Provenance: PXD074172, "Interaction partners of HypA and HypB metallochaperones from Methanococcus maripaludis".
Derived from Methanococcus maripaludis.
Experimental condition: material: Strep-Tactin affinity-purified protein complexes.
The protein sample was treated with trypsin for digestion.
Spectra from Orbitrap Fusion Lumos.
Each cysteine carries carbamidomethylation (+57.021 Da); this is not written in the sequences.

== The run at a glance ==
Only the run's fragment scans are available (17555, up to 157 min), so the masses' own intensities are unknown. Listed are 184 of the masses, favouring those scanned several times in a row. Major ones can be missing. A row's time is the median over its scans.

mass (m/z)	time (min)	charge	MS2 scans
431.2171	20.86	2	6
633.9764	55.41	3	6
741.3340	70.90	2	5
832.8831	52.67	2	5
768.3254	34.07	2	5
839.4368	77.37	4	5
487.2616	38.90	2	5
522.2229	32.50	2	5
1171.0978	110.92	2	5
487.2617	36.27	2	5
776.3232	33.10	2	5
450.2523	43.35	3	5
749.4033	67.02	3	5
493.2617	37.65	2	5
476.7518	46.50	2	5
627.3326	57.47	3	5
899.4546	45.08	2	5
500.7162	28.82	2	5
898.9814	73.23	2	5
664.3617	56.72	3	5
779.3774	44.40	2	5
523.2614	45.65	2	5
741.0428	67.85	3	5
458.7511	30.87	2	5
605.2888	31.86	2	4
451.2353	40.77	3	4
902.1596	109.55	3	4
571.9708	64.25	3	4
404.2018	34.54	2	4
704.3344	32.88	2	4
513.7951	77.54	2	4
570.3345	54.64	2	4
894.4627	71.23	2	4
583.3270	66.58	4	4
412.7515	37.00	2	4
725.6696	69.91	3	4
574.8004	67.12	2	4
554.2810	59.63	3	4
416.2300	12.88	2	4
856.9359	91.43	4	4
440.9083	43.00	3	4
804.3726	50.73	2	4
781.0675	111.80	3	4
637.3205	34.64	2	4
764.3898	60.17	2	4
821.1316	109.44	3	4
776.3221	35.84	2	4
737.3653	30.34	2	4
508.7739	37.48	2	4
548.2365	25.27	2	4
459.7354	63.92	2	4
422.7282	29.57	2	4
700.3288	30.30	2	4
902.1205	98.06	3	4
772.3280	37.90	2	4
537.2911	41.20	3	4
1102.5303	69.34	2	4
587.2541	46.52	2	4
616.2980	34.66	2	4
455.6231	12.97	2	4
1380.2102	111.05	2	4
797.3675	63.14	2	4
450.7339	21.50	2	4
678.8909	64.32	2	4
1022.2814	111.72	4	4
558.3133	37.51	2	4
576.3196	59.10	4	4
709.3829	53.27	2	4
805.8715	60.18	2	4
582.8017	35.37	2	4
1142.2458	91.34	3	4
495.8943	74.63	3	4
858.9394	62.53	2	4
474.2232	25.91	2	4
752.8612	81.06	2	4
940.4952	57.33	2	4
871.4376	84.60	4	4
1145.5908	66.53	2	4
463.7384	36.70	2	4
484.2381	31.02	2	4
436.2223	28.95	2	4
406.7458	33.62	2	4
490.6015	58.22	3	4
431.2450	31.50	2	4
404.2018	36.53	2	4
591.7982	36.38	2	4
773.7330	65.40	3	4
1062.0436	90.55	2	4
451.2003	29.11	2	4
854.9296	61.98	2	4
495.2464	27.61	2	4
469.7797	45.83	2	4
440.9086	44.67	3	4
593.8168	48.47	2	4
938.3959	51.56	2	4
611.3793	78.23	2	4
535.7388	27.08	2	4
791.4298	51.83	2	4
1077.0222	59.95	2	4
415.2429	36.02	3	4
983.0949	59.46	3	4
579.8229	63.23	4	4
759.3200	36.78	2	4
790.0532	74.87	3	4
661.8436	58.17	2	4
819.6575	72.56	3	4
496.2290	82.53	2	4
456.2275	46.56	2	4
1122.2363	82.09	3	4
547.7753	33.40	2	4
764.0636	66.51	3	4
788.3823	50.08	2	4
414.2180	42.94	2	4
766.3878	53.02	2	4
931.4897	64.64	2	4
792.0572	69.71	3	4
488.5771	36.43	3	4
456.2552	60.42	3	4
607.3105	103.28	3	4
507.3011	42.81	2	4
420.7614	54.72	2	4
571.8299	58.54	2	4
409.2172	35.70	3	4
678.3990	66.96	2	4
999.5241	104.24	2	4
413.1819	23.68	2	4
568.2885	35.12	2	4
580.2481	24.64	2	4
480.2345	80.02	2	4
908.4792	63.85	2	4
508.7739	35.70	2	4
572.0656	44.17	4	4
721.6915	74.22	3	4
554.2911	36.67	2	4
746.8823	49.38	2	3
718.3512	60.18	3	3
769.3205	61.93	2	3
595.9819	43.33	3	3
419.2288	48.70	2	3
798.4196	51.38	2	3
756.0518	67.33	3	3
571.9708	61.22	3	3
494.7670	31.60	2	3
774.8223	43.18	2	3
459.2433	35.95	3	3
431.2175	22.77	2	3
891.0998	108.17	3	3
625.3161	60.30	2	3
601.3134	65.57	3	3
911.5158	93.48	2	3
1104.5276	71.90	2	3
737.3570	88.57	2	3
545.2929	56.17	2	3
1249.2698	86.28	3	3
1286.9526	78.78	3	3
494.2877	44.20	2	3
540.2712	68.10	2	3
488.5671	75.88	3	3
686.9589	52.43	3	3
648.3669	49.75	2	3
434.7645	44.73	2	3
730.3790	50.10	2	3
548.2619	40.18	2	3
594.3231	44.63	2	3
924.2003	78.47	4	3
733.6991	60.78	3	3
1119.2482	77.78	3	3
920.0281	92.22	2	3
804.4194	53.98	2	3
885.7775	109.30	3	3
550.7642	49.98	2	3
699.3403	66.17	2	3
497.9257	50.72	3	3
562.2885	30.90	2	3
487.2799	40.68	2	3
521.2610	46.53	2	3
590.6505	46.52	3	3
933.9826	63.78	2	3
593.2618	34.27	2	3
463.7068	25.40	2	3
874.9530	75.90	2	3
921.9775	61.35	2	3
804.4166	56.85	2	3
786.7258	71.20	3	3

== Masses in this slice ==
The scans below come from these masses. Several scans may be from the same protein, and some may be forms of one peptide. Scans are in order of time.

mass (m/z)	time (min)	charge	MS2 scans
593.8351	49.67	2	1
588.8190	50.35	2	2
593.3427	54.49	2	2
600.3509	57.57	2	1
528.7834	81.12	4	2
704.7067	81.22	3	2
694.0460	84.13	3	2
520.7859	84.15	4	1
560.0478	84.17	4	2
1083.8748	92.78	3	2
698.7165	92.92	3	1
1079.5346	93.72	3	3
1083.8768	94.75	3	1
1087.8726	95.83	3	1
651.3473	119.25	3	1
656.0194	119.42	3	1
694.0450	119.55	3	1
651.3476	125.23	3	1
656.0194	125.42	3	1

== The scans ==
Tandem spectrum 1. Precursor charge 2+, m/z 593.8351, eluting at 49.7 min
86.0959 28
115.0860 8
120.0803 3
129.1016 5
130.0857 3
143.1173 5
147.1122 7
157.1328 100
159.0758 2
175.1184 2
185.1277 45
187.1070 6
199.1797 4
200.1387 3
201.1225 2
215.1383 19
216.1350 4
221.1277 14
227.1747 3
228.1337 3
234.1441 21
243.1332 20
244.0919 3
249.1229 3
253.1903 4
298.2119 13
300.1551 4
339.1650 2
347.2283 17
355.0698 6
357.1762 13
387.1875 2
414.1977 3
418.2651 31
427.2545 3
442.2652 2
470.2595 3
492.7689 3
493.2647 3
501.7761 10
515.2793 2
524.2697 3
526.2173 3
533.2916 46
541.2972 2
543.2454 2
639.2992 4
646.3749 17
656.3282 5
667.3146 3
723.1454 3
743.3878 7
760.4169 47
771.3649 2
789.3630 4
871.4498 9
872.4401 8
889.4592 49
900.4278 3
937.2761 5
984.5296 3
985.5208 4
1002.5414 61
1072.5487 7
Match: AILENLN(deam)ALSK
Confidence: confident
Source protein: A-type ATP synthase subunit I (atpI, Q6LYF2)
Interpreted peaks:
mz,ion
147.1122,y1
234.1441,y2
347.2283,y3
418.2651,y4
533.2916,y5
646.3749,y6
760.4169,y7
889.4592,y8
1002.5414,y9
501.7761,y9 2+
185.1277,b2
298.2119,b3
427.2545,b4
541.2972,b5
129.1016,y1-H2O
130.0857,y1-NH3
216.1350,y2-H2O
515.2793,y5-H2O
743.3878,y7-NH3
871.4498,y8-H2O
872.4401,y8-NH3
984.5296,y9-H2O
985.5208,y9-NH3
492.7689,y9-H2O 2+
493.2647,y9-NH3 2+
524.2697,b5-NH3
157.1328,a2
199.1797,internal IL-CO
200.1387,internal NL-CO
201.1225,internal LS
215.1383,internal LE-CO
227.1747,internal IL
228.1337,internal NL
243.1332,internal LE
244.0919,internal EN
300.1551,internal LN(deam)A
339.1650,internal LEN-H2O
357.1762,internal LEN
387.1875,internal N(deam)ALS
414.1977,internal NLN(deam)A
470.2595,internal ILEN
86.0959,L/I immonium

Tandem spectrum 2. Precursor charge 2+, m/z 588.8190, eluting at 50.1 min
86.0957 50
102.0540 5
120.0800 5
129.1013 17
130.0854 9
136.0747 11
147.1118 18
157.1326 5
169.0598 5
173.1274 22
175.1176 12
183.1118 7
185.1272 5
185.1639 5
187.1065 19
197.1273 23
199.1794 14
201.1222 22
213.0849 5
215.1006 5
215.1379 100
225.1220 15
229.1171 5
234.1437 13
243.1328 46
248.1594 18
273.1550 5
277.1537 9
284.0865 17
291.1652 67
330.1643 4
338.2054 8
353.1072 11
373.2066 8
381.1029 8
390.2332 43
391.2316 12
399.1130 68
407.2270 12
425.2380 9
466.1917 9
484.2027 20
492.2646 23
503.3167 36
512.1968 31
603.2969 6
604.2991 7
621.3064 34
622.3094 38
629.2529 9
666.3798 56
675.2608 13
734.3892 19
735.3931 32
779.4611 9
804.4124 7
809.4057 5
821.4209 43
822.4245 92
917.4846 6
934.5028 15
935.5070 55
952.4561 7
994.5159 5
Match: ELLSIETE(me)TK
Confidence: fairly confident
Source protein: A-type ATP synthase subunit I (atpI, Q6LYF2)
Interpreted peaks:
mz,ion
147.1118,y1
248.1594,y2
492.2646,y4
621.3064,y5
734.3892,y6
821.4209,y7
934.5028,y8
243.1328,b2
129.1013,y1-H2O
130.0854,y1-NH3
373.2066,y3-H2O
603.2969,y5-H2O
917.4846,y8-NH3
225.1220,b2-H2O
338.2054,b3-H2O
425.2380,b4-H2O
102.0540,a1
215.1379,a2
330.1643,internal SIE
86.0957,L/I immonium

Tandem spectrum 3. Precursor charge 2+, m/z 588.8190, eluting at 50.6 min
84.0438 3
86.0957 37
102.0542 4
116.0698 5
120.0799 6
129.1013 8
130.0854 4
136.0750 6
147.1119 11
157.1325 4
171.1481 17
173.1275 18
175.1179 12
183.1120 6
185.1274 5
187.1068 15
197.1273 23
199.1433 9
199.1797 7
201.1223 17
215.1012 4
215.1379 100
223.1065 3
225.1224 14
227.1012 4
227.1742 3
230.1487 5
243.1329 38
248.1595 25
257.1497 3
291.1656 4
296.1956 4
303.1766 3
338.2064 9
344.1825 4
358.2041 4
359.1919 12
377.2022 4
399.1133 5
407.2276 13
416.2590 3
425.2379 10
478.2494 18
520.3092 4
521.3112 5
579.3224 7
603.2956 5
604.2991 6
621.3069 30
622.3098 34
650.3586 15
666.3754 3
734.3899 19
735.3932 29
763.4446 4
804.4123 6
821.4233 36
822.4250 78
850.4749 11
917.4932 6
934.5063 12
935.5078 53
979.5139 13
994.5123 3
Same precursor as scan 2. A modification may sit on another residue here, which would move the fragments between the two sites. Recurring here: that scan's b2, y1, y2, y5, y6, y7 and y8.
Match: ELLSIE(me)TETK
Confidence: fairly confident
Source protein: A-type ATP synthase subunit I (atpI, Q6LYF2)
Interpreted peaks:
mz,ion
147.1119,y1
248.1595,y2
377.2022,y3
478.2494,y4
621.3069,y5
734.3899,y6
821.4233,y7
934.5063,y8
243.1329,b2
129.1013,y1-H2O
130.0854,y1-NH3
230.1487,y2-H2O
359.1919,y3-H2O
603.2956,y5-H2O
225.1224,b2-H2O
338.2064,b3-H2O
425.2379,b4-H2O
102.0542,a1
215.1379,a2
173.1275,internal LS-CO
183.1120,internal LS-H2O
199.1797,internal LL-CO
201.1223,internal LS
227.1742,internal LL
257.1497,internal IE(me)
344.1825,internal SIE(me)
84.0438,E-H2O immonium
86.0957,L/I immonium

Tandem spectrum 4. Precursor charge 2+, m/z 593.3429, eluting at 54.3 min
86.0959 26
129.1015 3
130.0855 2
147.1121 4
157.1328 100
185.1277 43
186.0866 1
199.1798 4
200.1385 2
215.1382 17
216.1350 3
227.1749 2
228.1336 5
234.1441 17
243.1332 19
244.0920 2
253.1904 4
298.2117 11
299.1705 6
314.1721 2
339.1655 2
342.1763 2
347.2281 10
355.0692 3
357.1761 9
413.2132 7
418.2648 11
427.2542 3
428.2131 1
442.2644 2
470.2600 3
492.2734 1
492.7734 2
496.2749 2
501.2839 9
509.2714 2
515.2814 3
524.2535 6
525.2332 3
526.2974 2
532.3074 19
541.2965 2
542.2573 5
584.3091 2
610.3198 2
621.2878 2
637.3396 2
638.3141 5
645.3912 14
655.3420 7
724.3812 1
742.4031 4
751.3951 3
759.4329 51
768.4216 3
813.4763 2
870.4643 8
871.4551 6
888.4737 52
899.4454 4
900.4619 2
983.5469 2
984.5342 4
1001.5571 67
Relative to scan 1, the neutral mass is about 0.98 Da lighter. Shared peaks include that scan's b2, b3, b4, b5, y1, y2, y3 and y4. Shifted by that mass: scan 1's y5 to 532.3074, y6 to 645.3912, y7 to 759.4329, y8 to 888.4737, y9 to 1001.5571.
Match: AILENLNALSK
Confidence: confident
Source protein: A-type ATP synthase subunit I (atpI, Q6LYF2)
Interpreted peaks:
mz,ion
147.1121,y1
234.1441,y2
347.2281,y3
418.2648,y4
532.3074,y5
645.3912,y6
759.4329,y7
888.4737,y8
1001.5571,y9
501.2839,y9 2+
185.1277,b2
298.2117,b3
427.2542,b4
541.2965,b5
768.4216,b7
129.1015,y1-H2O
130.0855,y1-NH3
216.1350,y2-H2O
515.2814,y5-NH3
742.4031,y7-NH3
870.4643,y8-H2O
871.4551,y8-NH3
983.5469,y9-H2O
984.5342,y9-NH3
492.2734,y9-H2O 2+
492.7734,y9-NH3 2+
751.3951,b7-NH3
157.1328,a2
186.0866,internal NA
199.1798,internal IL-CO
200.1385,internal NL-CO
215.1382,internal LE-CO
227.1749,internal IL
228.1336,internal NL
243.1332,internal LE
244.0920,internal EN
299.1705,internal LNA
339.1655,internal LEN-H2O
342.1763,internal NLN
357.1761,internal LEN
413.2132,internal NLNA
470.2600,internal ILEN
86.0959,L/I immonium

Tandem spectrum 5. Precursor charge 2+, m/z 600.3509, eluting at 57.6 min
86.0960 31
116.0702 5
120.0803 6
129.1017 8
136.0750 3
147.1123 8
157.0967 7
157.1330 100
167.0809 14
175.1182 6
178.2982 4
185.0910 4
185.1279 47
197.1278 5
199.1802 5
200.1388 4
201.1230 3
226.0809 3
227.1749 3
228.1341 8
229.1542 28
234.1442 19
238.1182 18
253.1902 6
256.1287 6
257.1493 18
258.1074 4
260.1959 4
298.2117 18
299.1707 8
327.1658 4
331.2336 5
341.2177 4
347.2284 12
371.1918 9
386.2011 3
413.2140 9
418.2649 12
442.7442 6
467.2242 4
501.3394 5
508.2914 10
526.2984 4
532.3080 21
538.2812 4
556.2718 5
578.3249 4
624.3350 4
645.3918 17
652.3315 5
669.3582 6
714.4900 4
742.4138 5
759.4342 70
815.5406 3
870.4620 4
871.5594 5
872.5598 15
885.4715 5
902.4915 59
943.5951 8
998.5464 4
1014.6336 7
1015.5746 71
Compared with scan 4, the neutral mass is about 14.02 Da heavier. Recurring here: scan 4's b3, y1, y2, y3, y4, y5, y6 and y7. Shifted by that mass, divided by the ion's charge: that scan's y8 to 902.4915, y9 to 1015.5746, y9 2+ to 508.2914.
Match: AILE(me)NLNALSK
Confidence: fairly confident
Source protein: A-type ATP synthase subunit I (atpI, Q6LYF2)
Interpreted peaks:
mz,ion
147.1123,y1
234.1442,y2
347.2284,y3
418.2649,y4
532.3080,y5
645.3918,y6
759.4342,y7
902.4915,y8
1015.5746,y9
508.2914,y9 2+
185.1279,b2
298.2117,b3
129.1017,y1-H2O
742.4138,y7-NH3
885.4715,y8-NH3
442.7442,y8-H2O 2+
998.5464,y9-NH3
538.2812,b5-NH3
157.1330,a2
199.1802,internal IL-CO
200.1388,internal NL-CO
201.1230,internal LS
227.1749,internal IL
228.1341,internal NL
229.1542,internal LE(me)-CO
257.1493,internal LE(me)
258.1074,internal E(me)N
299.1707,internal LNA
371.1918,internal LE(me)N
386.2011,internal NALS
413.2140,internal NLNA
86.0960,L/I immonium

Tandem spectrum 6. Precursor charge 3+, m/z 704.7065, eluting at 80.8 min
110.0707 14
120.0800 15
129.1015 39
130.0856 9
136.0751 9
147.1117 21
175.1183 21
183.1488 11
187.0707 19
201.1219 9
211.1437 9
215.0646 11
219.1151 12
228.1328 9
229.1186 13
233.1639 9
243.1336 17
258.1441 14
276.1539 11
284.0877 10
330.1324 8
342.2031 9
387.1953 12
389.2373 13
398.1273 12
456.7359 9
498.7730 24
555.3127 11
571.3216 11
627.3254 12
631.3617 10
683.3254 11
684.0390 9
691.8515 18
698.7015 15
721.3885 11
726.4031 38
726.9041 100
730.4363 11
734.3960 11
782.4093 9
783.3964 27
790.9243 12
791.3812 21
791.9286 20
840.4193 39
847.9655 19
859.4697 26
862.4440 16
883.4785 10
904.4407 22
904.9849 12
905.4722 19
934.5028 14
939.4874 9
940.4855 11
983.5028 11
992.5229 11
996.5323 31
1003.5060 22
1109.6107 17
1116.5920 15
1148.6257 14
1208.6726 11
Match: KW(diox)TDEVLVLHEVLEIEK
Confidence: fairly confident
Source protein: A-type ATP synthase subunit I (atpI, Q6LYF2)
Interpreted peaks:
mz,ion
147.1117,y1
276.1539,y2
389.2373,y3
631.3617,y5
730.4363,y6
859.4697,y7
996.5323,y8
498.7730,y8 2+
1109.6107,y9
555.3127,y9 2+
1208.6726,y10
883.4785,y15 2+
992.5229,y16 2+
904.4407,b7
1003.5060,b8
1116.5920,b9
627.3254,b10 2+
691.8515,b11 2+
862.4440,b14 2+
983.5028,b16 2+
129.1015,y1-H2O
130.0856,y1-NH3
258.1441,y2-H2O
683.3254,b11-NH3 2+
698.7015,p-H2O 3+
342.2031,internal EVL
110.0707,H immonium

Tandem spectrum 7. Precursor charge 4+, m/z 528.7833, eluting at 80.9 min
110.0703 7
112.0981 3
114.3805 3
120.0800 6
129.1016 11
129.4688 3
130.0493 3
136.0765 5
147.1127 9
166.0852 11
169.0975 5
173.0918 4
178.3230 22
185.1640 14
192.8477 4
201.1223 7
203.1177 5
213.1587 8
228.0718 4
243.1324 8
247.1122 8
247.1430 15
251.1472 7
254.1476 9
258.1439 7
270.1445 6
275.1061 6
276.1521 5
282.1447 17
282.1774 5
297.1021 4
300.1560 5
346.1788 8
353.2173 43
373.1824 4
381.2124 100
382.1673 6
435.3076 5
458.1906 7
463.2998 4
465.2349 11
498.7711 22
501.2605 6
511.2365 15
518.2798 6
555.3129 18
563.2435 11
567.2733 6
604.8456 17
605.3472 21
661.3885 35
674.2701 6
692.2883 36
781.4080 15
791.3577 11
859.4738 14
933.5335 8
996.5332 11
The same neutral mass as scan 6, in a different charge state and at about the same time. Shared peaks include scan 6's y1, y2, y7, y8, y8 2+ and y9 2+.
Match: KW(diox)TDEVLVLHEVLEIEK
Confidence: fairly confident
Source protein: A-type ATP synthase subunit I (atpI, Q6LYF2)
Interpreted peaks:
mz,ion
147.1127,y1
276.1521,y2
518.2798,y4
859.4738,y7
996.5332,y8
498.7711,y8 2+
555.3129,y9 2+
604.8456,y10 2+
661.3885,y11 2+
563.2435,b4
692.2883,b5
791.3577,b6
129.1016,y1-H2O
258.1439,y2-H2O
501.2605,y4-NH3
674.2701,b5-H2O
463.2998,internal LVLH
110.0703,H immonium
605.3472,y10 2+ isotope

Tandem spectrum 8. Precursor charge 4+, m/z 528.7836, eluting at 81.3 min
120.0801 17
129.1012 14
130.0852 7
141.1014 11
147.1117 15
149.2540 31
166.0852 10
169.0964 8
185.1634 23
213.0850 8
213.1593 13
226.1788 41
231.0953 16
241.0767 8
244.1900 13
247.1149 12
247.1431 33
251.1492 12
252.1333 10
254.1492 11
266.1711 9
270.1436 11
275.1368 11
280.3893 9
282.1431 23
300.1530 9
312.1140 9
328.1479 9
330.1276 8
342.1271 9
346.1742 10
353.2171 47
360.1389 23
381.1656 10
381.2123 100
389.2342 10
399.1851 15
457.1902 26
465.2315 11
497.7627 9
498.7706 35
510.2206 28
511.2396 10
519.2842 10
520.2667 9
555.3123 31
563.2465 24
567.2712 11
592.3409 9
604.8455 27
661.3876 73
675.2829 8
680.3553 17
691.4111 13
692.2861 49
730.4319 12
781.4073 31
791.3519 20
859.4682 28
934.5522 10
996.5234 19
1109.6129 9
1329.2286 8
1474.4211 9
Same precursor as scan 7 and at about the same time. The peaks in common include scan 7's b6, y1, y7, y8, y8 2+, y9 2+, y10 2+ and y11 2+.
Match: KW(diox)TDEVLVLHEVLEIEK
Confidence: leaning
Source protein: A-type ATP synthase subunit I (atpI, Q6LYF2), if the peptide is right
Interpreted peaks:
mz,ion
147.1117,y1
389.2342,y3
730.4319,y6
859.4682,y7
996.5234,y8
498.7706,y8 2+
1109.6129,y9
555.3123,y9 2+
604.8455,y10 2+
661.3876,y11 2+
563.2465,b4
692.2861,b5
791.3519,b6
129.1012,y1-H2O
130.0852,y1-NH3

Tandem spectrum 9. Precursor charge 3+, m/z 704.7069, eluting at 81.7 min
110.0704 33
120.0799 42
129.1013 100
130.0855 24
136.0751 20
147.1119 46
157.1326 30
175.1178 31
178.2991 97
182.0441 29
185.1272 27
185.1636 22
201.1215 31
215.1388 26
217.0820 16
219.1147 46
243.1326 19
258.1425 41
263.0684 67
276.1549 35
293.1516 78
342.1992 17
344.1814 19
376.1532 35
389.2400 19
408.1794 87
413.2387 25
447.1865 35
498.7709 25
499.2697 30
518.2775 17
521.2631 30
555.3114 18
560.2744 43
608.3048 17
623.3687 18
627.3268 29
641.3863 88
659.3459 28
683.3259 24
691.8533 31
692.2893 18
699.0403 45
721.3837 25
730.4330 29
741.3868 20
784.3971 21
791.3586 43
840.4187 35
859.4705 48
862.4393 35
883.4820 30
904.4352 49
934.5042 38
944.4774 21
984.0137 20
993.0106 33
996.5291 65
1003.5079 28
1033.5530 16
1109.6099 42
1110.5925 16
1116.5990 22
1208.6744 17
Same precursor as scan 6. The peaks in common include scan 6's y6, y7, y8, y8 2+, y9, y9 2+, y10 and y15 2+.
Match: KW(diox)TDEVLVLHEVLEIEK
Confidence: fairly confident
Source protein: A-type ATP synthase subunit I (atpI, Q6LYF2)
Interpreted peaks:
mz,ion
147.1119,y1
276.1549,y2
389.2400,y3
518.2775,y4
730.4330,y6
859.4705,y7
996.5291,y8
498.7709,y8 2+
1109.6099,y9
555.3114,y9 2+
1208.6744,y10
883.4820,y15 2+
692.2893,b5
791.3586,b6
904.4352,b7
1003.5079,b8
1116.5990,b9
627.3268,b10 2+
691.8533,b11 2+
741.3868,b12 2+
862.4393,b14 2+
129.1013,y1-H2O
130.0855,y1-NH3
258.1425,y2-H2O
984.0137,y16-NH3 2+
683.3259,b11-NH3 2+
699.0403,p-NH3 3+
342.1992,internal EVL
110.0704,H immonium
499.2697,y8 2+ isotope

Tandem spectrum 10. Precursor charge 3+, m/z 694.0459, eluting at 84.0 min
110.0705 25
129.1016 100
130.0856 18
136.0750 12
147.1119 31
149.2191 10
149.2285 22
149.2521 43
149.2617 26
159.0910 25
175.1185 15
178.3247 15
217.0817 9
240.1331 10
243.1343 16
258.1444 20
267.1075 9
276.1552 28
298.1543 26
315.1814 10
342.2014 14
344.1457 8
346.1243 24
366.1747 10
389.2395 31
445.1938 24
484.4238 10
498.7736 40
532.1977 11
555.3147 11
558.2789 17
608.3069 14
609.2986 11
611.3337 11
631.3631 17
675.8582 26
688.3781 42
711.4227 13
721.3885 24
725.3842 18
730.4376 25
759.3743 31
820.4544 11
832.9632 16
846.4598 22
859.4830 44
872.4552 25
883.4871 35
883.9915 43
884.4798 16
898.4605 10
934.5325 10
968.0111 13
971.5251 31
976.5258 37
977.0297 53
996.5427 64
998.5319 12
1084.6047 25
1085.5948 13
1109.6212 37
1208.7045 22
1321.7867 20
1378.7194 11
Relative to scan 6, this peptide measures about 31.98 Da lighter. Recurring here: scan 6's y5, y6, y7, y8, y8 2+, y9, y9 2+ and y15 2+. Shifted by that mass, divided by the ion's charge: scan 6's b7 to 872.4552, b8 to 971.5251, b9 to 1084.6047, b10 2+ to 611.3337, b11 2+ to 675.8582.
Match: KWTDEVLVLHEVLEIEK
Confidence: confident
Source protein: A-type ATP synthase subunit I (atpI, Q6LYF2)
Interpreted peaks:
mz,ion
147.1119,y1
276.1552,y2
389.2395,y3
631.3631,y5
730.4376,y6
859.4830,y7
996.5427,y8
498.7736,y8 2+
1109.6212,y9
555.3147,y9 2+
1208.7045,y10
1321.7867,y11
832.9632,y14 2+
883.4871,y15 2+
976.5258,y16 2+
315.1814,b2
759.3743,b6
872.4552,b7
971.5251,b8
1084.6047,b9
611.3337,b10 2+
675.8582,b11 2+
725.3842,b12 2+
846.4598,b14 2+
129.1016,y1-H2O
130.0856,y1-NH3
258.1444,y2-H2O
968.0111,y16-NH3 2+
298.1543,b2-NH3
688.3781,p-NH3 3+
217.0817,internal TD
243.1343,internal LE
267.1075,internal HE
342.2014,internal EVL
344.1457,internal DEV
346.1243,internal TDE
445.1938,internal TDEV
110.0705,H immonium
159.0910,W immonium
883.9915,y15 2+ isotope
977.0297,y16 2+ isotope

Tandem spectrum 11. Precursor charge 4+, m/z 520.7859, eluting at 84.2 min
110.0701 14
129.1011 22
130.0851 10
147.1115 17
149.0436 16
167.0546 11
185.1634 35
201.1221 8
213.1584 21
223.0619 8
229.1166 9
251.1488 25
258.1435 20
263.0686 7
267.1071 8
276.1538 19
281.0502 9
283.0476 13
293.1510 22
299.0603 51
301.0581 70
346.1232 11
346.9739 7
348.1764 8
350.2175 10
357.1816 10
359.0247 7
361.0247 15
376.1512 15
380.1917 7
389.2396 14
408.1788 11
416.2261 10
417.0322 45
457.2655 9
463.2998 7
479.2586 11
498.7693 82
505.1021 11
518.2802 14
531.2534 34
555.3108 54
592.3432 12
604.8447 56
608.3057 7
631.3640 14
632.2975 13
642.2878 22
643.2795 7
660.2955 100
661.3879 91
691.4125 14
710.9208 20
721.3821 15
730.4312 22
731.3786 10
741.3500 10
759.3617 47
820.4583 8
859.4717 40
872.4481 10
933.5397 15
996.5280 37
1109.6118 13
The same neutral mass as scan 10, at another charge and at about the same time. Recurring here: that scan's y3, y5, y6, y7, y8, y8 2+, y9 and y9 2+.
Match: KWTDEVLVLHEVLEIEK
Confidence: confident
Source protein: A-type ATP synthase subunit I (atpI, Q6LYF2)
Interpreted peaks:
mz,ion
147.1115,y1
276.1538,y2
389.2396,y3
518.2802,y4
631.3640,y5
730.4312,y6
859.4717,y7
996.5280,y8
498.7693,y8 2+
1109.6118,y9
555.3108,y9 2+
604.8447,y10 2+
661.3879,y11 2+
710.9208,y12 2+
416.2261,b3
531.2534,b4
660.2955,b5
759.3617,b6
872.4481,b7
129.1011,y1-H2O
130.0851,y1-NH3
258.1435,y2-H2O
642.2878,b5-H2O
741.3500,b6-H2O
632.2975,a5
185.1634,internal VL-CO
201.1221,internal EV-CO
213.1584,internal VL
229.1166,internal EV
251.1488,internal LH
267.1071,internal HE
346.1232,internal TDE
350.2175,internal VLH
380.1917,internal LHE
463.2998,internal LVLH
479.2586,internal VLHE
110.0701,H immonium

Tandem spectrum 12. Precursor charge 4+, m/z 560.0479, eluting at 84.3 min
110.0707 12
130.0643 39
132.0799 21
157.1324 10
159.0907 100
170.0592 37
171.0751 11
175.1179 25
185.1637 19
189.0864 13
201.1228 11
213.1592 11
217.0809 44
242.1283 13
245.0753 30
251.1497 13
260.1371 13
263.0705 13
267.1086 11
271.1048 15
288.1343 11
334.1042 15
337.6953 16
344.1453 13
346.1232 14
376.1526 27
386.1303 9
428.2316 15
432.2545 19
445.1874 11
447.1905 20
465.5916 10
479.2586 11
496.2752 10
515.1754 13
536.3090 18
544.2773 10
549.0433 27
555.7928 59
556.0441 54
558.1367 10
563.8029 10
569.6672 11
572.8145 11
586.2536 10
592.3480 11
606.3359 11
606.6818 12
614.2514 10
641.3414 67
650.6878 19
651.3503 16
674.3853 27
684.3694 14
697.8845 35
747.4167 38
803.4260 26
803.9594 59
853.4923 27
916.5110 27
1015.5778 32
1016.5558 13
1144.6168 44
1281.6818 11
Match: WTDEVLVLHEVLEIEKER
Confidence: confident
Source protein: A-type ATP synthase subunit I (atpI, Q6LYF2)
Interpreted peaks:
mz,ion
175.1179,y1
432.2545,y3
674.3853,y5
337.6953,y5 2+
803.4260,y6
916.5110,y7
1015.5778,y8
1144.6168,y9
572.8145,y9 2+
1281.6818,y10
641.3414,y10 2+
697.8845,y11 2+
465.5916,y11 3+
747.4167,y12 2+
803.9594,y13 2+
536.3090,y13 3+
853.4923,y14 2+
650.6878,y16 3+
684.3694,y17 3+
288.1343,b2
544.2773,y4-NH3
563.8029,y9-H2O 2+
260.1371,a2
555.7928,p-NH3 4+
185.1637,internal VL-CO
189.0864,internal TD-CO
213.1592,internal VL
217.0809,internal TD
245.0753,internal DE
251.1497,internal LH
267.1086,internal HE
344.1453,internal DEV
346.1232,internal TDE
479.2586,internal VLHE
110.0707,H immonium
159.0907,W immonium
556.0441,p-NH3 4+ isotope

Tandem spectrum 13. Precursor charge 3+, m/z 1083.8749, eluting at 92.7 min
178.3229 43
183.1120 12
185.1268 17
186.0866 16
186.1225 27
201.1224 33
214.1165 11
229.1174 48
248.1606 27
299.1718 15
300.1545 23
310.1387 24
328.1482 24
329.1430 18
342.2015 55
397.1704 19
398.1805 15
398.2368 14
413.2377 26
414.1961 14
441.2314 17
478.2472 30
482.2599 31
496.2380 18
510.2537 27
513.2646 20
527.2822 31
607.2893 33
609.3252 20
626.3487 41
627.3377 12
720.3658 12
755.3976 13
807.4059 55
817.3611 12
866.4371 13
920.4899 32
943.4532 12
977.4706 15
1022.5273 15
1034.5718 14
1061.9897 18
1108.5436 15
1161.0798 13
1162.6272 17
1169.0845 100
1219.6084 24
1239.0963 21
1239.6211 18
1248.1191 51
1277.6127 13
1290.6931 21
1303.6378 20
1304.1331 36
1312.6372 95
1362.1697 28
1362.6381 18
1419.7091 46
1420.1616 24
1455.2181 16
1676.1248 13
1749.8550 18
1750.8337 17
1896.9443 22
Match: LDIANVEGTPSE(me)IFNDTEKELLSIETETK
Confidence: leaning
Source protein: A-type ATP synthase subunit I (atpI, Q6LYF2), if the peptide is right
Interpreted peaks:
mz,ion
248.1606,y2
478.2472,y4
607.2893,y5
720.3658,y6
807.4059,y7
920.4899,y8
1162.6272,y10
1290.6931,y11
1749.8550,y15
1896.9443,y16
1169.0845,y20 2+
1219.6084,y21 2+
1248.1191,y22 2+
1312.6372,y23 2+
1362.1697,y24 2+
229.1174,b2
342.2015,b3
413.2377,b4
527.2822,b5
626.3487,b6
755.3976,b7
866.4371,y15-H2O 2+
1239.0963,y22-H2O 2+
1239.6211,y22-NH3 2+
1303.6378,y23-H2O 2+
1304.1331,y23-NH3 2+
510.2537,b5-NH3
609.3252,b6-NH3
201.1224,a2
185.1268,internal IA
186.0866,internal AN
186.1225,internal NV-CO
214.1165,internal NV
299.1718,internal IAN
300.1545,internal DIA
310.1387,internal PSE(me)-H2O
328.1482,internal PSE(me)
398.2368,internal IANV
414.1961,internal DIAN
441.2314,internal PSE(me)I

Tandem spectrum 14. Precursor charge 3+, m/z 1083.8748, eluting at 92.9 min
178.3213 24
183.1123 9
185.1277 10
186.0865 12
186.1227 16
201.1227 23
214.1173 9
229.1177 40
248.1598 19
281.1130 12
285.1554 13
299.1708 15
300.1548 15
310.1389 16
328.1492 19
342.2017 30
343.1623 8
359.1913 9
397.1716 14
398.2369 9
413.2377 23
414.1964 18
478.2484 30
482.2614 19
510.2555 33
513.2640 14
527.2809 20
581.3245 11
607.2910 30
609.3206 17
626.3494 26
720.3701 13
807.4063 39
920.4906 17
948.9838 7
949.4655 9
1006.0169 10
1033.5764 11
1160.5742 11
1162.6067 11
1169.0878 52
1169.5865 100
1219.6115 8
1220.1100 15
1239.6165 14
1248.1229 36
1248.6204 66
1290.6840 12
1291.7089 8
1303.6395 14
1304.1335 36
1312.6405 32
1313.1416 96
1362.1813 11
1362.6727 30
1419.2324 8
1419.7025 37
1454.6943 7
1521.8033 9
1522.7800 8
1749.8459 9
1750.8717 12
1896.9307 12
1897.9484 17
Match: LDIANVEGTPSE(me)IFNDTEKELLSIETETK
Confidence: fairly confident
Source protein: A-type ATP synthase subunit I (atpI, Q6LYF2)
Interpreted peaks:
mz,ion
248.1598,y2
478.2484,y4
607.2910,y5
720.3701,y6
807.4063,y7
920.4906,y8
1033.5764,y9
1162.6067,y10
1896.9307,y16
948.9838,y16 2+
1169.0878,y20 2+
1219.6115,y21 2+
1248.1229,y22 2+
1312.6405,y23 2+
1362.1813,y24 2+
229.1177,b2
342.2017,b3
413.2377,b4
527.2809,b5
626.3494,b6
359.1913,y3-H2O
1160.5742,y20-NH3 2+
1239.6165,y22-NH3 2+
1303.6395,y23-H2O 2+
1304.1335,y23-NH3 2+
510.2555,b5-NH3
609.3206,b6-NH3
201.1227,a2
185.1277,internal IA
186.0865,internal AN
186.1227,internal NV-CO
214.1173,internal NV
285.1554,internal ANV
299.1708,internal IAN
300.1548,internal DIA
310.1389,internal PSE(me)-H2O
328.1492,internal PSE(me)
343.1623,internal NVE
398.2369,internal IANV
414.1964,internal DIAN
1169.5865,y20 2+ isotope
1220.1100,y21 2+ isotope
1248.6204,y22 2+ isotope
1313.1416,y23 2+ isotope
1362.6727,y24 2+ isotope
1897.9484,y16 isotope

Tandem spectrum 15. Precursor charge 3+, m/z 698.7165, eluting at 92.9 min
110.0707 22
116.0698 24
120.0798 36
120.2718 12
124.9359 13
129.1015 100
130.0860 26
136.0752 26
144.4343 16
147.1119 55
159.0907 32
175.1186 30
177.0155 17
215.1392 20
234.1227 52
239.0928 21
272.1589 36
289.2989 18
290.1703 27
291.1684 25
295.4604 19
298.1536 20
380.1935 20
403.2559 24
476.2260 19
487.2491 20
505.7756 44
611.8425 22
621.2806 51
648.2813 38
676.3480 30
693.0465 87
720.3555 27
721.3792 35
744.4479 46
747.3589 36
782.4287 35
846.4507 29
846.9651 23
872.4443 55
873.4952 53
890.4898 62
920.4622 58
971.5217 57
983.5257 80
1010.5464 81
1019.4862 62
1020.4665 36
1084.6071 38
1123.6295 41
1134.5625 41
Relative to scan 10, the neutral mass is about 14.01 Da heavier. The peaks in common include scan 10's b7, b8, b9, b14 2+ and y1. Shifted by that mass: scan 10's y2 to 290.1703, y3 to 403.2559, y6 to 744.4479, y7 to 873.4952, y8 to 1010.5464.
Match: KWTDEVLVLHEVLEIE(me)K
Confidence: fairly confident
Source protein: A-type ATP synthase subunit I (atpI, Q6LYF2)
Interpreted peaks:
mz,ion
147.1119,y1
290.1703,y2
403.2559,y3
744.4479,y6
873.4952,y7
1010.5464,y8
505.7756,y8 2+
1123.6295,y9
890.4898,y15 2+
983.5257,y16 2+
380.1935,b6 2+
872.4443,b7
971.5217,b8
1084.6071,b9
846.4507,b14 2+
129.1015,y1-H2O
130.0860,y1-NH3
272.1589,y2-H2O
298.1536,b2-NH3
693.0465,p-NH3 3+
110.0707,H immonium
159.0907,W immonium

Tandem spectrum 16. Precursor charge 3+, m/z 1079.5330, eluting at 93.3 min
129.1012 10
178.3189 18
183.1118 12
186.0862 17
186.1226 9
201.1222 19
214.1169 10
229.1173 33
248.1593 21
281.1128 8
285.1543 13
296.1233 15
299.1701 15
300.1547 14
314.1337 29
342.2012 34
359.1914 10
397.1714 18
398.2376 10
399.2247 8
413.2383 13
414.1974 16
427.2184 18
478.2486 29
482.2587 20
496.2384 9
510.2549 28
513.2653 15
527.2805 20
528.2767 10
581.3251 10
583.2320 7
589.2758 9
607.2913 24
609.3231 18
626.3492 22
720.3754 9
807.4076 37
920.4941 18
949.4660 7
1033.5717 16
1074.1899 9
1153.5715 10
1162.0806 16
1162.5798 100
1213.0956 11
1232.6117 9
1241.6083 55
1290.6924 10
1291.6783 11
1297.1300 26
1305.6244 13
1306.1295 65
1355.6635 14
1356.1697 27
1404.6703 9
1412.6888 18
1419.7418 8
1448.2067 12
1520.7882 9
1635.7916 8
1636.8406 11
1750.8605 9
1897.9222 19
Against scan 14, this peptide measures about 13.03 Da lighter. Shared peaks include that scan's b6, y2, y4, y5, y6, y7, y8 and y9. Moved by the same mass, divided by the ion's charge: that scan's y20 2+ to 1162.5798, y21 2+ to 1213.0956, y22 2+ to 1241.6083, y23 2+ to 1306.1295, y24 2+ to 1355.6635.
Match: LDIANVEGTPSEIFN(deam)DTEKELLSIETETK
Confidence: fairly confident
Source protein: A-type ATP synthase subunit I (atpI, Q6LYF2)
Interpreted peaks:
mz,ion
248.1593,y2
478.2486,y4
607.2913,y5
720.3754,y6
807.4076,y7
920.4941,y8
1033.5717,y9
1419.7418,y12
1520.7882,y13
1750.8605,y15
1897.9222,y16
949.4660,y16 2+
1162.5798,y20 2+
1213.0956,y21 2+
1241.6083,y22 2+
1306.1295,y23 2+
1355.6635,y24 2+
1412.6888,y25 2+
1448.2067,y26 2+
229.1173,b2
342.2012,b3
413.2383,b4
527.2805,b5
626.3492,b6
129.1012,y1-H2O
359.1914,y3-H2O
589.2758,y5-H2O
1153.5715,y20-H2O 2+
1232.6117,y22-H2O 2+
1297.1300,y23-H2O 2+
510.2549,b5-NH3
609.3231,b6-NH3
201.1222,a2
186.0862,internal AN
186.1226,internal NV-CO
214.1169,internal NV
285.1543,internal ANV
296.1233,internal PSE-H2O
299.1701,internal IAN
300.1547,internal DIA
314.1337,internal PSE
398.2376,internal IANV
414.1974,internal DIAN
427.2184,internal PSEI
1356.1697,y24 2+ isotope

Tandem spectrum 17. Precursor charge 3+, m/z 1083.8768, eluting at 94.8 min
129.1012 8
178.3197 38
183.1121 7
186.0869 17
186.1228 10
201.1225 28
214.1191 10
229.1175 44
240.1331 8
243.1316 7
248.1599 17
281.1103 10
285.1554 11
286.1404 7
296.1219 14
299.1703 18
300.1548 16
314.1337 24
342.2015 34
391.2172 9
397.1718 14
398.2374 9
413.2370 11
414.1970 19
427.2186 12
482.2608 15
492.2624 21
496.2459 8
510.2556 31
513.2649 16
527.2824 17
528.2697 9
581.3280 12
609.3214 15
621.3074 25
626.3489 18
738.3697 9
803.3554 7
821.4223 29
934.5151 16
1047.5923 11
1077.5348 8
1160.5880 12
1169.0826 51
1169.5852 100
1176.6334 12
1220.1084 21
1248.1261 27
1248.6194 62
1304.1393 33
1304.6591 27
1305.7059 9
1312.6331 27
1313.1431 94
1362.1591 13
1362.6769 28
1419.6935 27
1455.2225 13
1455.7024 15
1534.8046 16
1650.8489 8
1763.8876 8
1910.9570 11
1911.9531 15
The same precursor as scan 14, but 2 min later. A modification may sit on another residue here, which would move the fragments between the two sites. The peaks in common include that scan's b4, b5, b6, y2, y20 2+, y22 2+, y23 2+ and y24 2+.
Match: LDIANVEGTPSEIFNDTEKELLSIETE(me)TK
Confidence: fairly confident
Source protein: A-type ATP synthase subunit I (atpI, Q6LYF2)
Interpreted peaks:
mz,ion
248.1599,y2
391.2172,y3
492.2624,y4
621.3074,y5
821.4223,y7
934.5151,y8
1047.5923,y9
1176.6334,y10
1534.8046,y13
1763.8876,y15
1910.9570,y16
1169.0826,y20 2+
1248.1261,y22 2+
1312.6331,y23 2+
1362.1591,y24 2+
229.1175,b2
342.2015,b3
413.2370,b4
527.2824,b5
626.3489,b6
129.1012,y1-H2O
1304.1393,y23-NH3 2+
510.2556,b5-NH3
609.3214,b6-NH3
738.3697,b7-NH3
201.1225,a2
186.0869,internal AN
186.1228,internal NV-CO
214.1191,internal NV
243.1316,internal EI
285.1554,internal ANV
286.1404,internal VEG
296.1219,internal PSE-H2O
299.1703,internal IAN
300.1548,internal DIA
314.1337,internal PSE
398.2374,internal IANV
414.1970,internal DIAN
427.2186,internal PSEI
1169.5852,y20 2+ isotope
1248.6194,y22 2+ isotope
1911.9531,y16 isotope

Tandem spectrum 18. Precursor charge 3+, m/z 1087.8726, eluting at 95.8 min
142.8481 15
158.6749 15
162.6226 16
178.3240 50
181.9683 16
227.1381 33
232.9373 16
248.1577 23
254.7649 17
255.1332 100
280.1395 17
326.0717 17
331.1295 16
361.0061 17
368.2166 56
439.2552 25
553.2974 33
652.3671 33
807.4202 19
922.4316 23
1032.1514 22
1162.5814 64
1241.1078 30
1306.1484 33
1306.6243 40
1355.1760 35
Match: (+26)-LDIANVEGTPSEIFNDTEKELLSIETETK
Confidence: tentative
Source protein: A-type ATP synthase subunit I (atpI, Q6LYF2), if the peptide is right
Interpreted peaks:
mz,ion
248.1577,y2
807.4202,y7
1241.1078,y22 2+
1355.1760,y24 2+
255.1332,b2
368.2166,b3
439.2552,b4
553.2974,b5
652.3671,b6
1162.5814,b21-H2O 2+
227.1381,a2

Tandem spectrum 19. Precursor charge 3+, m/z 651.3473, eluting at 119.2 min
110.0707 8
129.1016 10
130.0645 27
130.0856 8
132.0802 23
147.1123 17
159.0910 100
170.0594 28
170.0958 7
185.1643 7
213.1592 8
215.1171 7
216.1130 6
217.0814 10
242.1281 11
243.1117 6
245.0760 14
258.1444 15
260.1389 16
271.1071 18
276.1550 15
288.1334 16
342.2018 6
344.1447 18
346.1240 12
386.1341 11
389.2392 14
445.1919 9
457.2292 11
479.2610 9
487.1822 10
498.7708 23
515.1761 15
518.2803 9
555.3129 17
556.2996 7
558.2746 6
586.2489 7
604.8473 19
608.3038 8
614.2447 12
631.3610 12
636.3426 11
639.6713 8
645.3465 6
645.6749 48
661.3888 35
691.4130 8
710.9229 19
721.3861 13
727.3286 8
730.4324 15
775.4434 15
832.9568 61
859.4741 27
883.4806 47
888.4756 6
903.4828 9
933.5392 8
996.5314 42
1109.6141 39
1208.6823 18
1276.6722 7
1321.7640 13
Relative to scan 11, this peptide measures about 128.09 Da lighter. Recurring here: scan 11's y7, y8, y8 2+, y9, y9 2+, y10 2+, y11 2+ and y12 2+. Shifted by that mass: scan 11's b3 to 288.1334 (b2 here).
Match: WTDEVLVLHEVLEIEK
Confidence: confident
Source protein: A-type ATP synthase subunit I (atpI, Q6LYF2)
Interpreted peaks:
mz,ion
147.1123,y1
276.1550,y2
389.2392,y3
518.2803,y4
631.3610,y5
730.4324,y6
859.4741,y7
996.5314,y8
498.7708,y8 2+
1109.6141,y9
555.3129,y9 2+
1208.6823,y10
604.8473,y10 2+
1321.7640,y11
661.3888,y11 2+
710.9229,y12 2+
775.4434,y13 2+
832.9568,y14 2+
883.4806,y15 2+
288.1334,b2
129.1016,y1-H2O
130.0856,y1-NH3
258.1444,y2-H2O
260.1389,a2
645.3465,p-H2O 3+
645.6749,p-NH3 3+
185.1643,internal VL-CO
213.1592,internal VL
217.0814,internal TD
245.0760,internal DE
342.2018,internal EVL
344.1447,internal DEV
346.1240,internal TDE
445.1919,internal TDEV
457.2292,internal DEVL
479.2610,internal VLHE
110.0707,H immonium
159.0910,W immonium

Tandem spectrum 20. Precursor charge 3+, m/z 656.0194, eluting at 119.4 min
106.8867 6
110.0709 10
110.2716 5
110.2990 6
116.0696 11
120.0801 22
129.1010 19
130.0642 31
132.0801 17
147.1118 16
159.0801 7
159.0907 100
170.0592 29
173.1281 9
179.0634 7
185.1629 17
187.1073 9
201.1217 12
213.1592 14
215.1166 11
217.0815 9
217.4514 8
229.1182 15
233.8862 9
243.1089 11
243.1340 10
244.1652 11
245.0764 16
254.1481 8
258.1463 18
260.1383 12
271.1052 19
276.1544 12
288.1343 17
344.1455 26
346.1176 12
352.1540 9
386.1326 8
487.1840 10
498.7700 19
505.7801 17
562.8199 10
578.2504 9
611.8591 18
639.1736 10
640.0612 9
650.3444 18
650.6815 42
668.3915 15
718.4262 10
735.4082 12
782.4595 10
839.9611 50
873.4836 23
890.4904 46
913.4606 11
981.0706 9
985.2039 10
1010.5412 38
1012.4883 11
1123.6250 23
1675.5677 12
Match: WTDEVLVLHE(me)VLEIEK
Confidence: tentative
Could also be: WTDEVLVLHEVLE(me)IEK, tentative
The doubt is over which residue is modified.
Source protein: A-type ATP synthase subunit I (atpI, Q6LYF2)
Interpreted peaks for the first candidate:
mz,ion
147.1118,y1
276.1544,y2
873.4836,y7
1010.5412,y8
505.7801,y8 2+
1123.6250,y9
611.8591,y10 2+
668.3915,y11 2+
782.4595,y13 2+
839.9611,y14 2+
890.4904,y15 2+
288.1343,b2
129.1010,y1-H2O
258.1463,y2-H2O
260.1383,a2
650.3444,p-NH3 3+
185.1629,internal VL-CO
201.1217,internal EV-CO
213.1592,internal VL
217.0815,internal TD
229.1182,internal EV
243.1340,internal E(me)V
245.0764,internal DE
344.1455,internal DEV
110.0709,H immonium
159.0907,W immonium
650.6815,p-NH3 3+ isotope

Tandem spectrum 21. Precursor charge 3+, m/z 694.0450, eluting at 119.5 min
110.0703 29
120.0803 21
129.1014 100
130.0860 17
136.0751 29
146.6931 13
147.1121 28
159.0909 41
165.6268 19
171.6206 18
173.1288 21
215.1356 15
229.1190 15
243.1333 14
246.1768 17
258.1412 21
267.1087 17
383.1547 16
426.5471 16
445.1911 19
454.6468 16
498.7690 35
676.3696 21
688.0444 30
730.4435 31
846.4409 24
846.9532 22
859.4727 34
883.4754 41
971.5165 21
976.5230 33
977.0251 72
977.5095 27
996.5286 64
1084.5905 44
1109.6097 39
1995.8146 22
The same neutral mass as scan 11, at another charge, but 35 min later. Shared peaks include that scan's y1, y6, y7, y8, y8 2+ and y9.
Match: KWTDEVLVLHEVLEIEK
Confidence: confident
Source protein: A-type ATP synthase subunit I (atpI, Q6LYF2)
Interpreted peaks:
mz,ion
147.1121,y1
730.4435,y6
859.4727,y7
996.5286,y8
498.7690,y8 2+
1109.6097,y9
883.4754,y15 2+
976.5230,y16 2+
971.5165,b8
1084.5905,b9
846.4409,b14 2+
129.1014,y1-H2O
130.0860,y1-NH3
258.1412,y2-H2O
688.0444,p-H2O 3+
215.1356,internal LE-CO
229.1190,internal EV
243.1333,internal LE
267.1087,internal HE
445.1911,internal TDEV
110.0703,H immonium
159.0909,W immonium
977.0251,y16 2+ isotope

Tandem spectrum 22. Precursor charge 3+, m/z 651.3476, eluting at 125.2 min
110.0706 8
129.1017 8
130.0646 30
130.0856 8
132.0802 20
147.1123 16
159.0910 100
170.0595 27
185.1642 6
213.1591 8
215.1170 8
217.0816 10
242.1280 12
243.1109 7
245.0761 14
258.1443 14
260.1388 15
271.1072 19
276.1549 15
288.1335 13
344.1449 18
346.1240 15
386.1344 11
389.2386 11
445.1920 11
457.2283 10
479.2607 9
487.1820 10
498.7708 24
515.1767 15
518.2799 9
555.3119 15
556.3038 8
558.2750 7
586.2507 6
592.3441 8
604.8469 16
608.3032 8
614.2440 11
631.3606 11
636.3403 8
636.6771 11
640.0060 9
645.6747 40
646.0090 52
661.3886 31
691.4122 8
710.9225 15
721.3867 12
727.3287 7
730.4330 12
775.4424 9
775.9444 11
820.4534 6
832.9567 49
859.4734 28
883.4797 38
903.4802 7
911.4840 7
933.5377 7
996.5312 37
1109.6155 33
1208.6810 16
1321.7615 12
Same precursor as scan 19, but 6 min later. Shared peaks include scan 19's y10, y10 2+, y11, y11 2+, y12 2+, y13 2+, y14 2+ and y15 2+.
Match: WTDEVLVLHEVLEIEK
Confidence: confident
Source protein: A-type ATP synthase subunit I (atpI, Q6LYF2)
Interpreted peaks:
mz,ion
147.1123,y1
276.1549,y2
389.2386,y3
518.2799,y4
631.3606,y5
730.4330,y6
859.4734,y7
996.5312,y8
498.7708,y8 2+
1109.6155,y9
555.3119,y9 2+
1208.6810,y10
604.8469,y10 2+
1321.7615,y11
661.3886,y11 2+
710.9225,y12 2+
775.4424,y13 2+
832.9567,y14 2+
883.4797,y15 2+
288.1335,b2
129.1017,y1-H2O
130.0856,y1-NH3
258.1443,y2-H2O
260.1388,a2
645.6747,p-NH3 3+
185.1642,internal VL-CO
213.1591,internal VL
217.0816,internal TD
245.0761,internal DE
344.1449,internal DEV
346.1240,internal TDE
445.1920,internal TDEV
457.2283,internal DEVL
479.2607,internal VLHE
110.0706,H immonium
159.0910,W immonium
646.0090,p-NH3 3+ isotope
775.9444,y13 2+ isotope

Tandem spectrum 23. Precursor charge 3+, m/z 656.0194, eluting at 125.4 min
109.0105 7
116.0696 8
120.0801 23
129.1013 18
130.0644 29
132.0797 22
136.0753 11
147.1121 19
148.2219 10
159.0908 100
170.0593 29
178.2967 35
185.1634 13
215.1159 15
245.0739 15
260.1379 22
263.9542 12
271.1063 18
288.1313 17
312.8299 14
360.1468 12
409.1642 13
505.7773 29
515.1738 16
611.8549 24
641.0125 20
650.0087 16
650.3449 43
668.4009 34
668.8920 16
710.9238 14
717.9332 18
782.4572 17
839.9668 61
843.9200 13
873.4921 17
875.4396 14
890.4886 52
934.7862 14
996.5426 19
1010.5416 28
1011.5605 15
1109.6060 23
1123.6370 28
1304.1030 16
Match: WTDEVLVLHE(me)VLEIEK
Confidence: doubtful
Could also be: WTDEVLVLHEVLE(me)IEK, doubtful; WTDEVLVLHEVLEIE(me)K, doubtful
The doubt is over which residue is modified.
Source protein: A-type ATP synthase subunit I (atpI, Q6LYF2)
Interpreted peaks for the first candidate:
mz,ion
147.1121,y1
873.4921,y7
1010.5416,y8
505.7773,y8 2+
1123.6370,y9
611.8549,y10 2+
668.4009,y11 2+
717.9332,y12 2+
782.4572,y13 2+
839.9668,y14 2+
890.4886,y15 2+
288.1313,b2
129.1013,y1-H2O
260.1379,a2
650.0087,p-H2O 3+
650.3449,p-NH3 3+
159.0908,W immonium

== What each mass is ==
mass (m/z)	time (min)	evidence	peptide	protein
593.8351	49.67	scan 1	AILENLN(deam)ALSK	atpI
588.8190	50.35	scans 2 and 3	ELLSIE(me)TETK	atpI
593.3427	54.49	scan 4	AILENLNALSK	atpI
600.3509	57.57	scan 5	AILE(me)NLNALSK	atpI
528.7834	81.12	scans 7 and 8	KW(diox)TDEVLVLHEVLEIEK	atpI
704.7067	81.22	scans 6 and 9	KW(diox)TDEVLVLHEVLEIEK	atpI
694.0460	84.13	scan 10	KWTDEVLVLHEVLEIEK	atpI
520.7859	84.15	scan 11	KWTDEVLVLHEVLEIEK	atpI
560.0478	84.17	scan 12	WTDEVLVLHEVLEIEKER	atpI
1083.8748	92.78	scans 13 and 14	LDIANVEGTPSE(me)IFNDTEKELLSIETETK	atpI
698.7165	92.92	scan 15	KWTDEVLVLHEVLEIE(me)K	atpI
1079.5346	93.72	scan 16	LDIANVEGTPSEIFN(deam)DTEKELLSIETETK	atpI
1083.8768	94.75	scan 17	LDIANVEGTPSEIFNDTEKELLSIETE(me)TK	atpI
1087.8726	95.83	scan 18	(+26)-LDIANVEGTPSEIFNDTEKELLSIETETK (only a guess)	atpI, if the peptide is right
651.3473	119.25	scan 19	WTDEVLVLHEVLEIEK	atpI
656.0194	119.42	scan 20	WTDEVLVLHE(me)VLEIEK (site uncertain)	atpI
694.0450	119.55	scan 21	KWTDEVLVLHEVLEIEK	atpI
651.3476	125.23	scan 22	WTDEVLVLHEVLEIEK	atpI
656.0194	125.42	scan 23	WTDEVLVLHE(me)VLEIEK (site uncertain)	atpI

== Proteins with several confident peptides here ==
- Scans 1, 2, 3, 4, 5, 6, 7, 9, 10, 11, 12, 14, 15, 16, 17, 19, 20, 21, 22 and 23: 6 peptides of A-type ATP synthase subunit I (atpI, Q6LYF2). These scans cover residues 236-294 of its 686 residues. Scans 8, 13 and 18 may belong here too.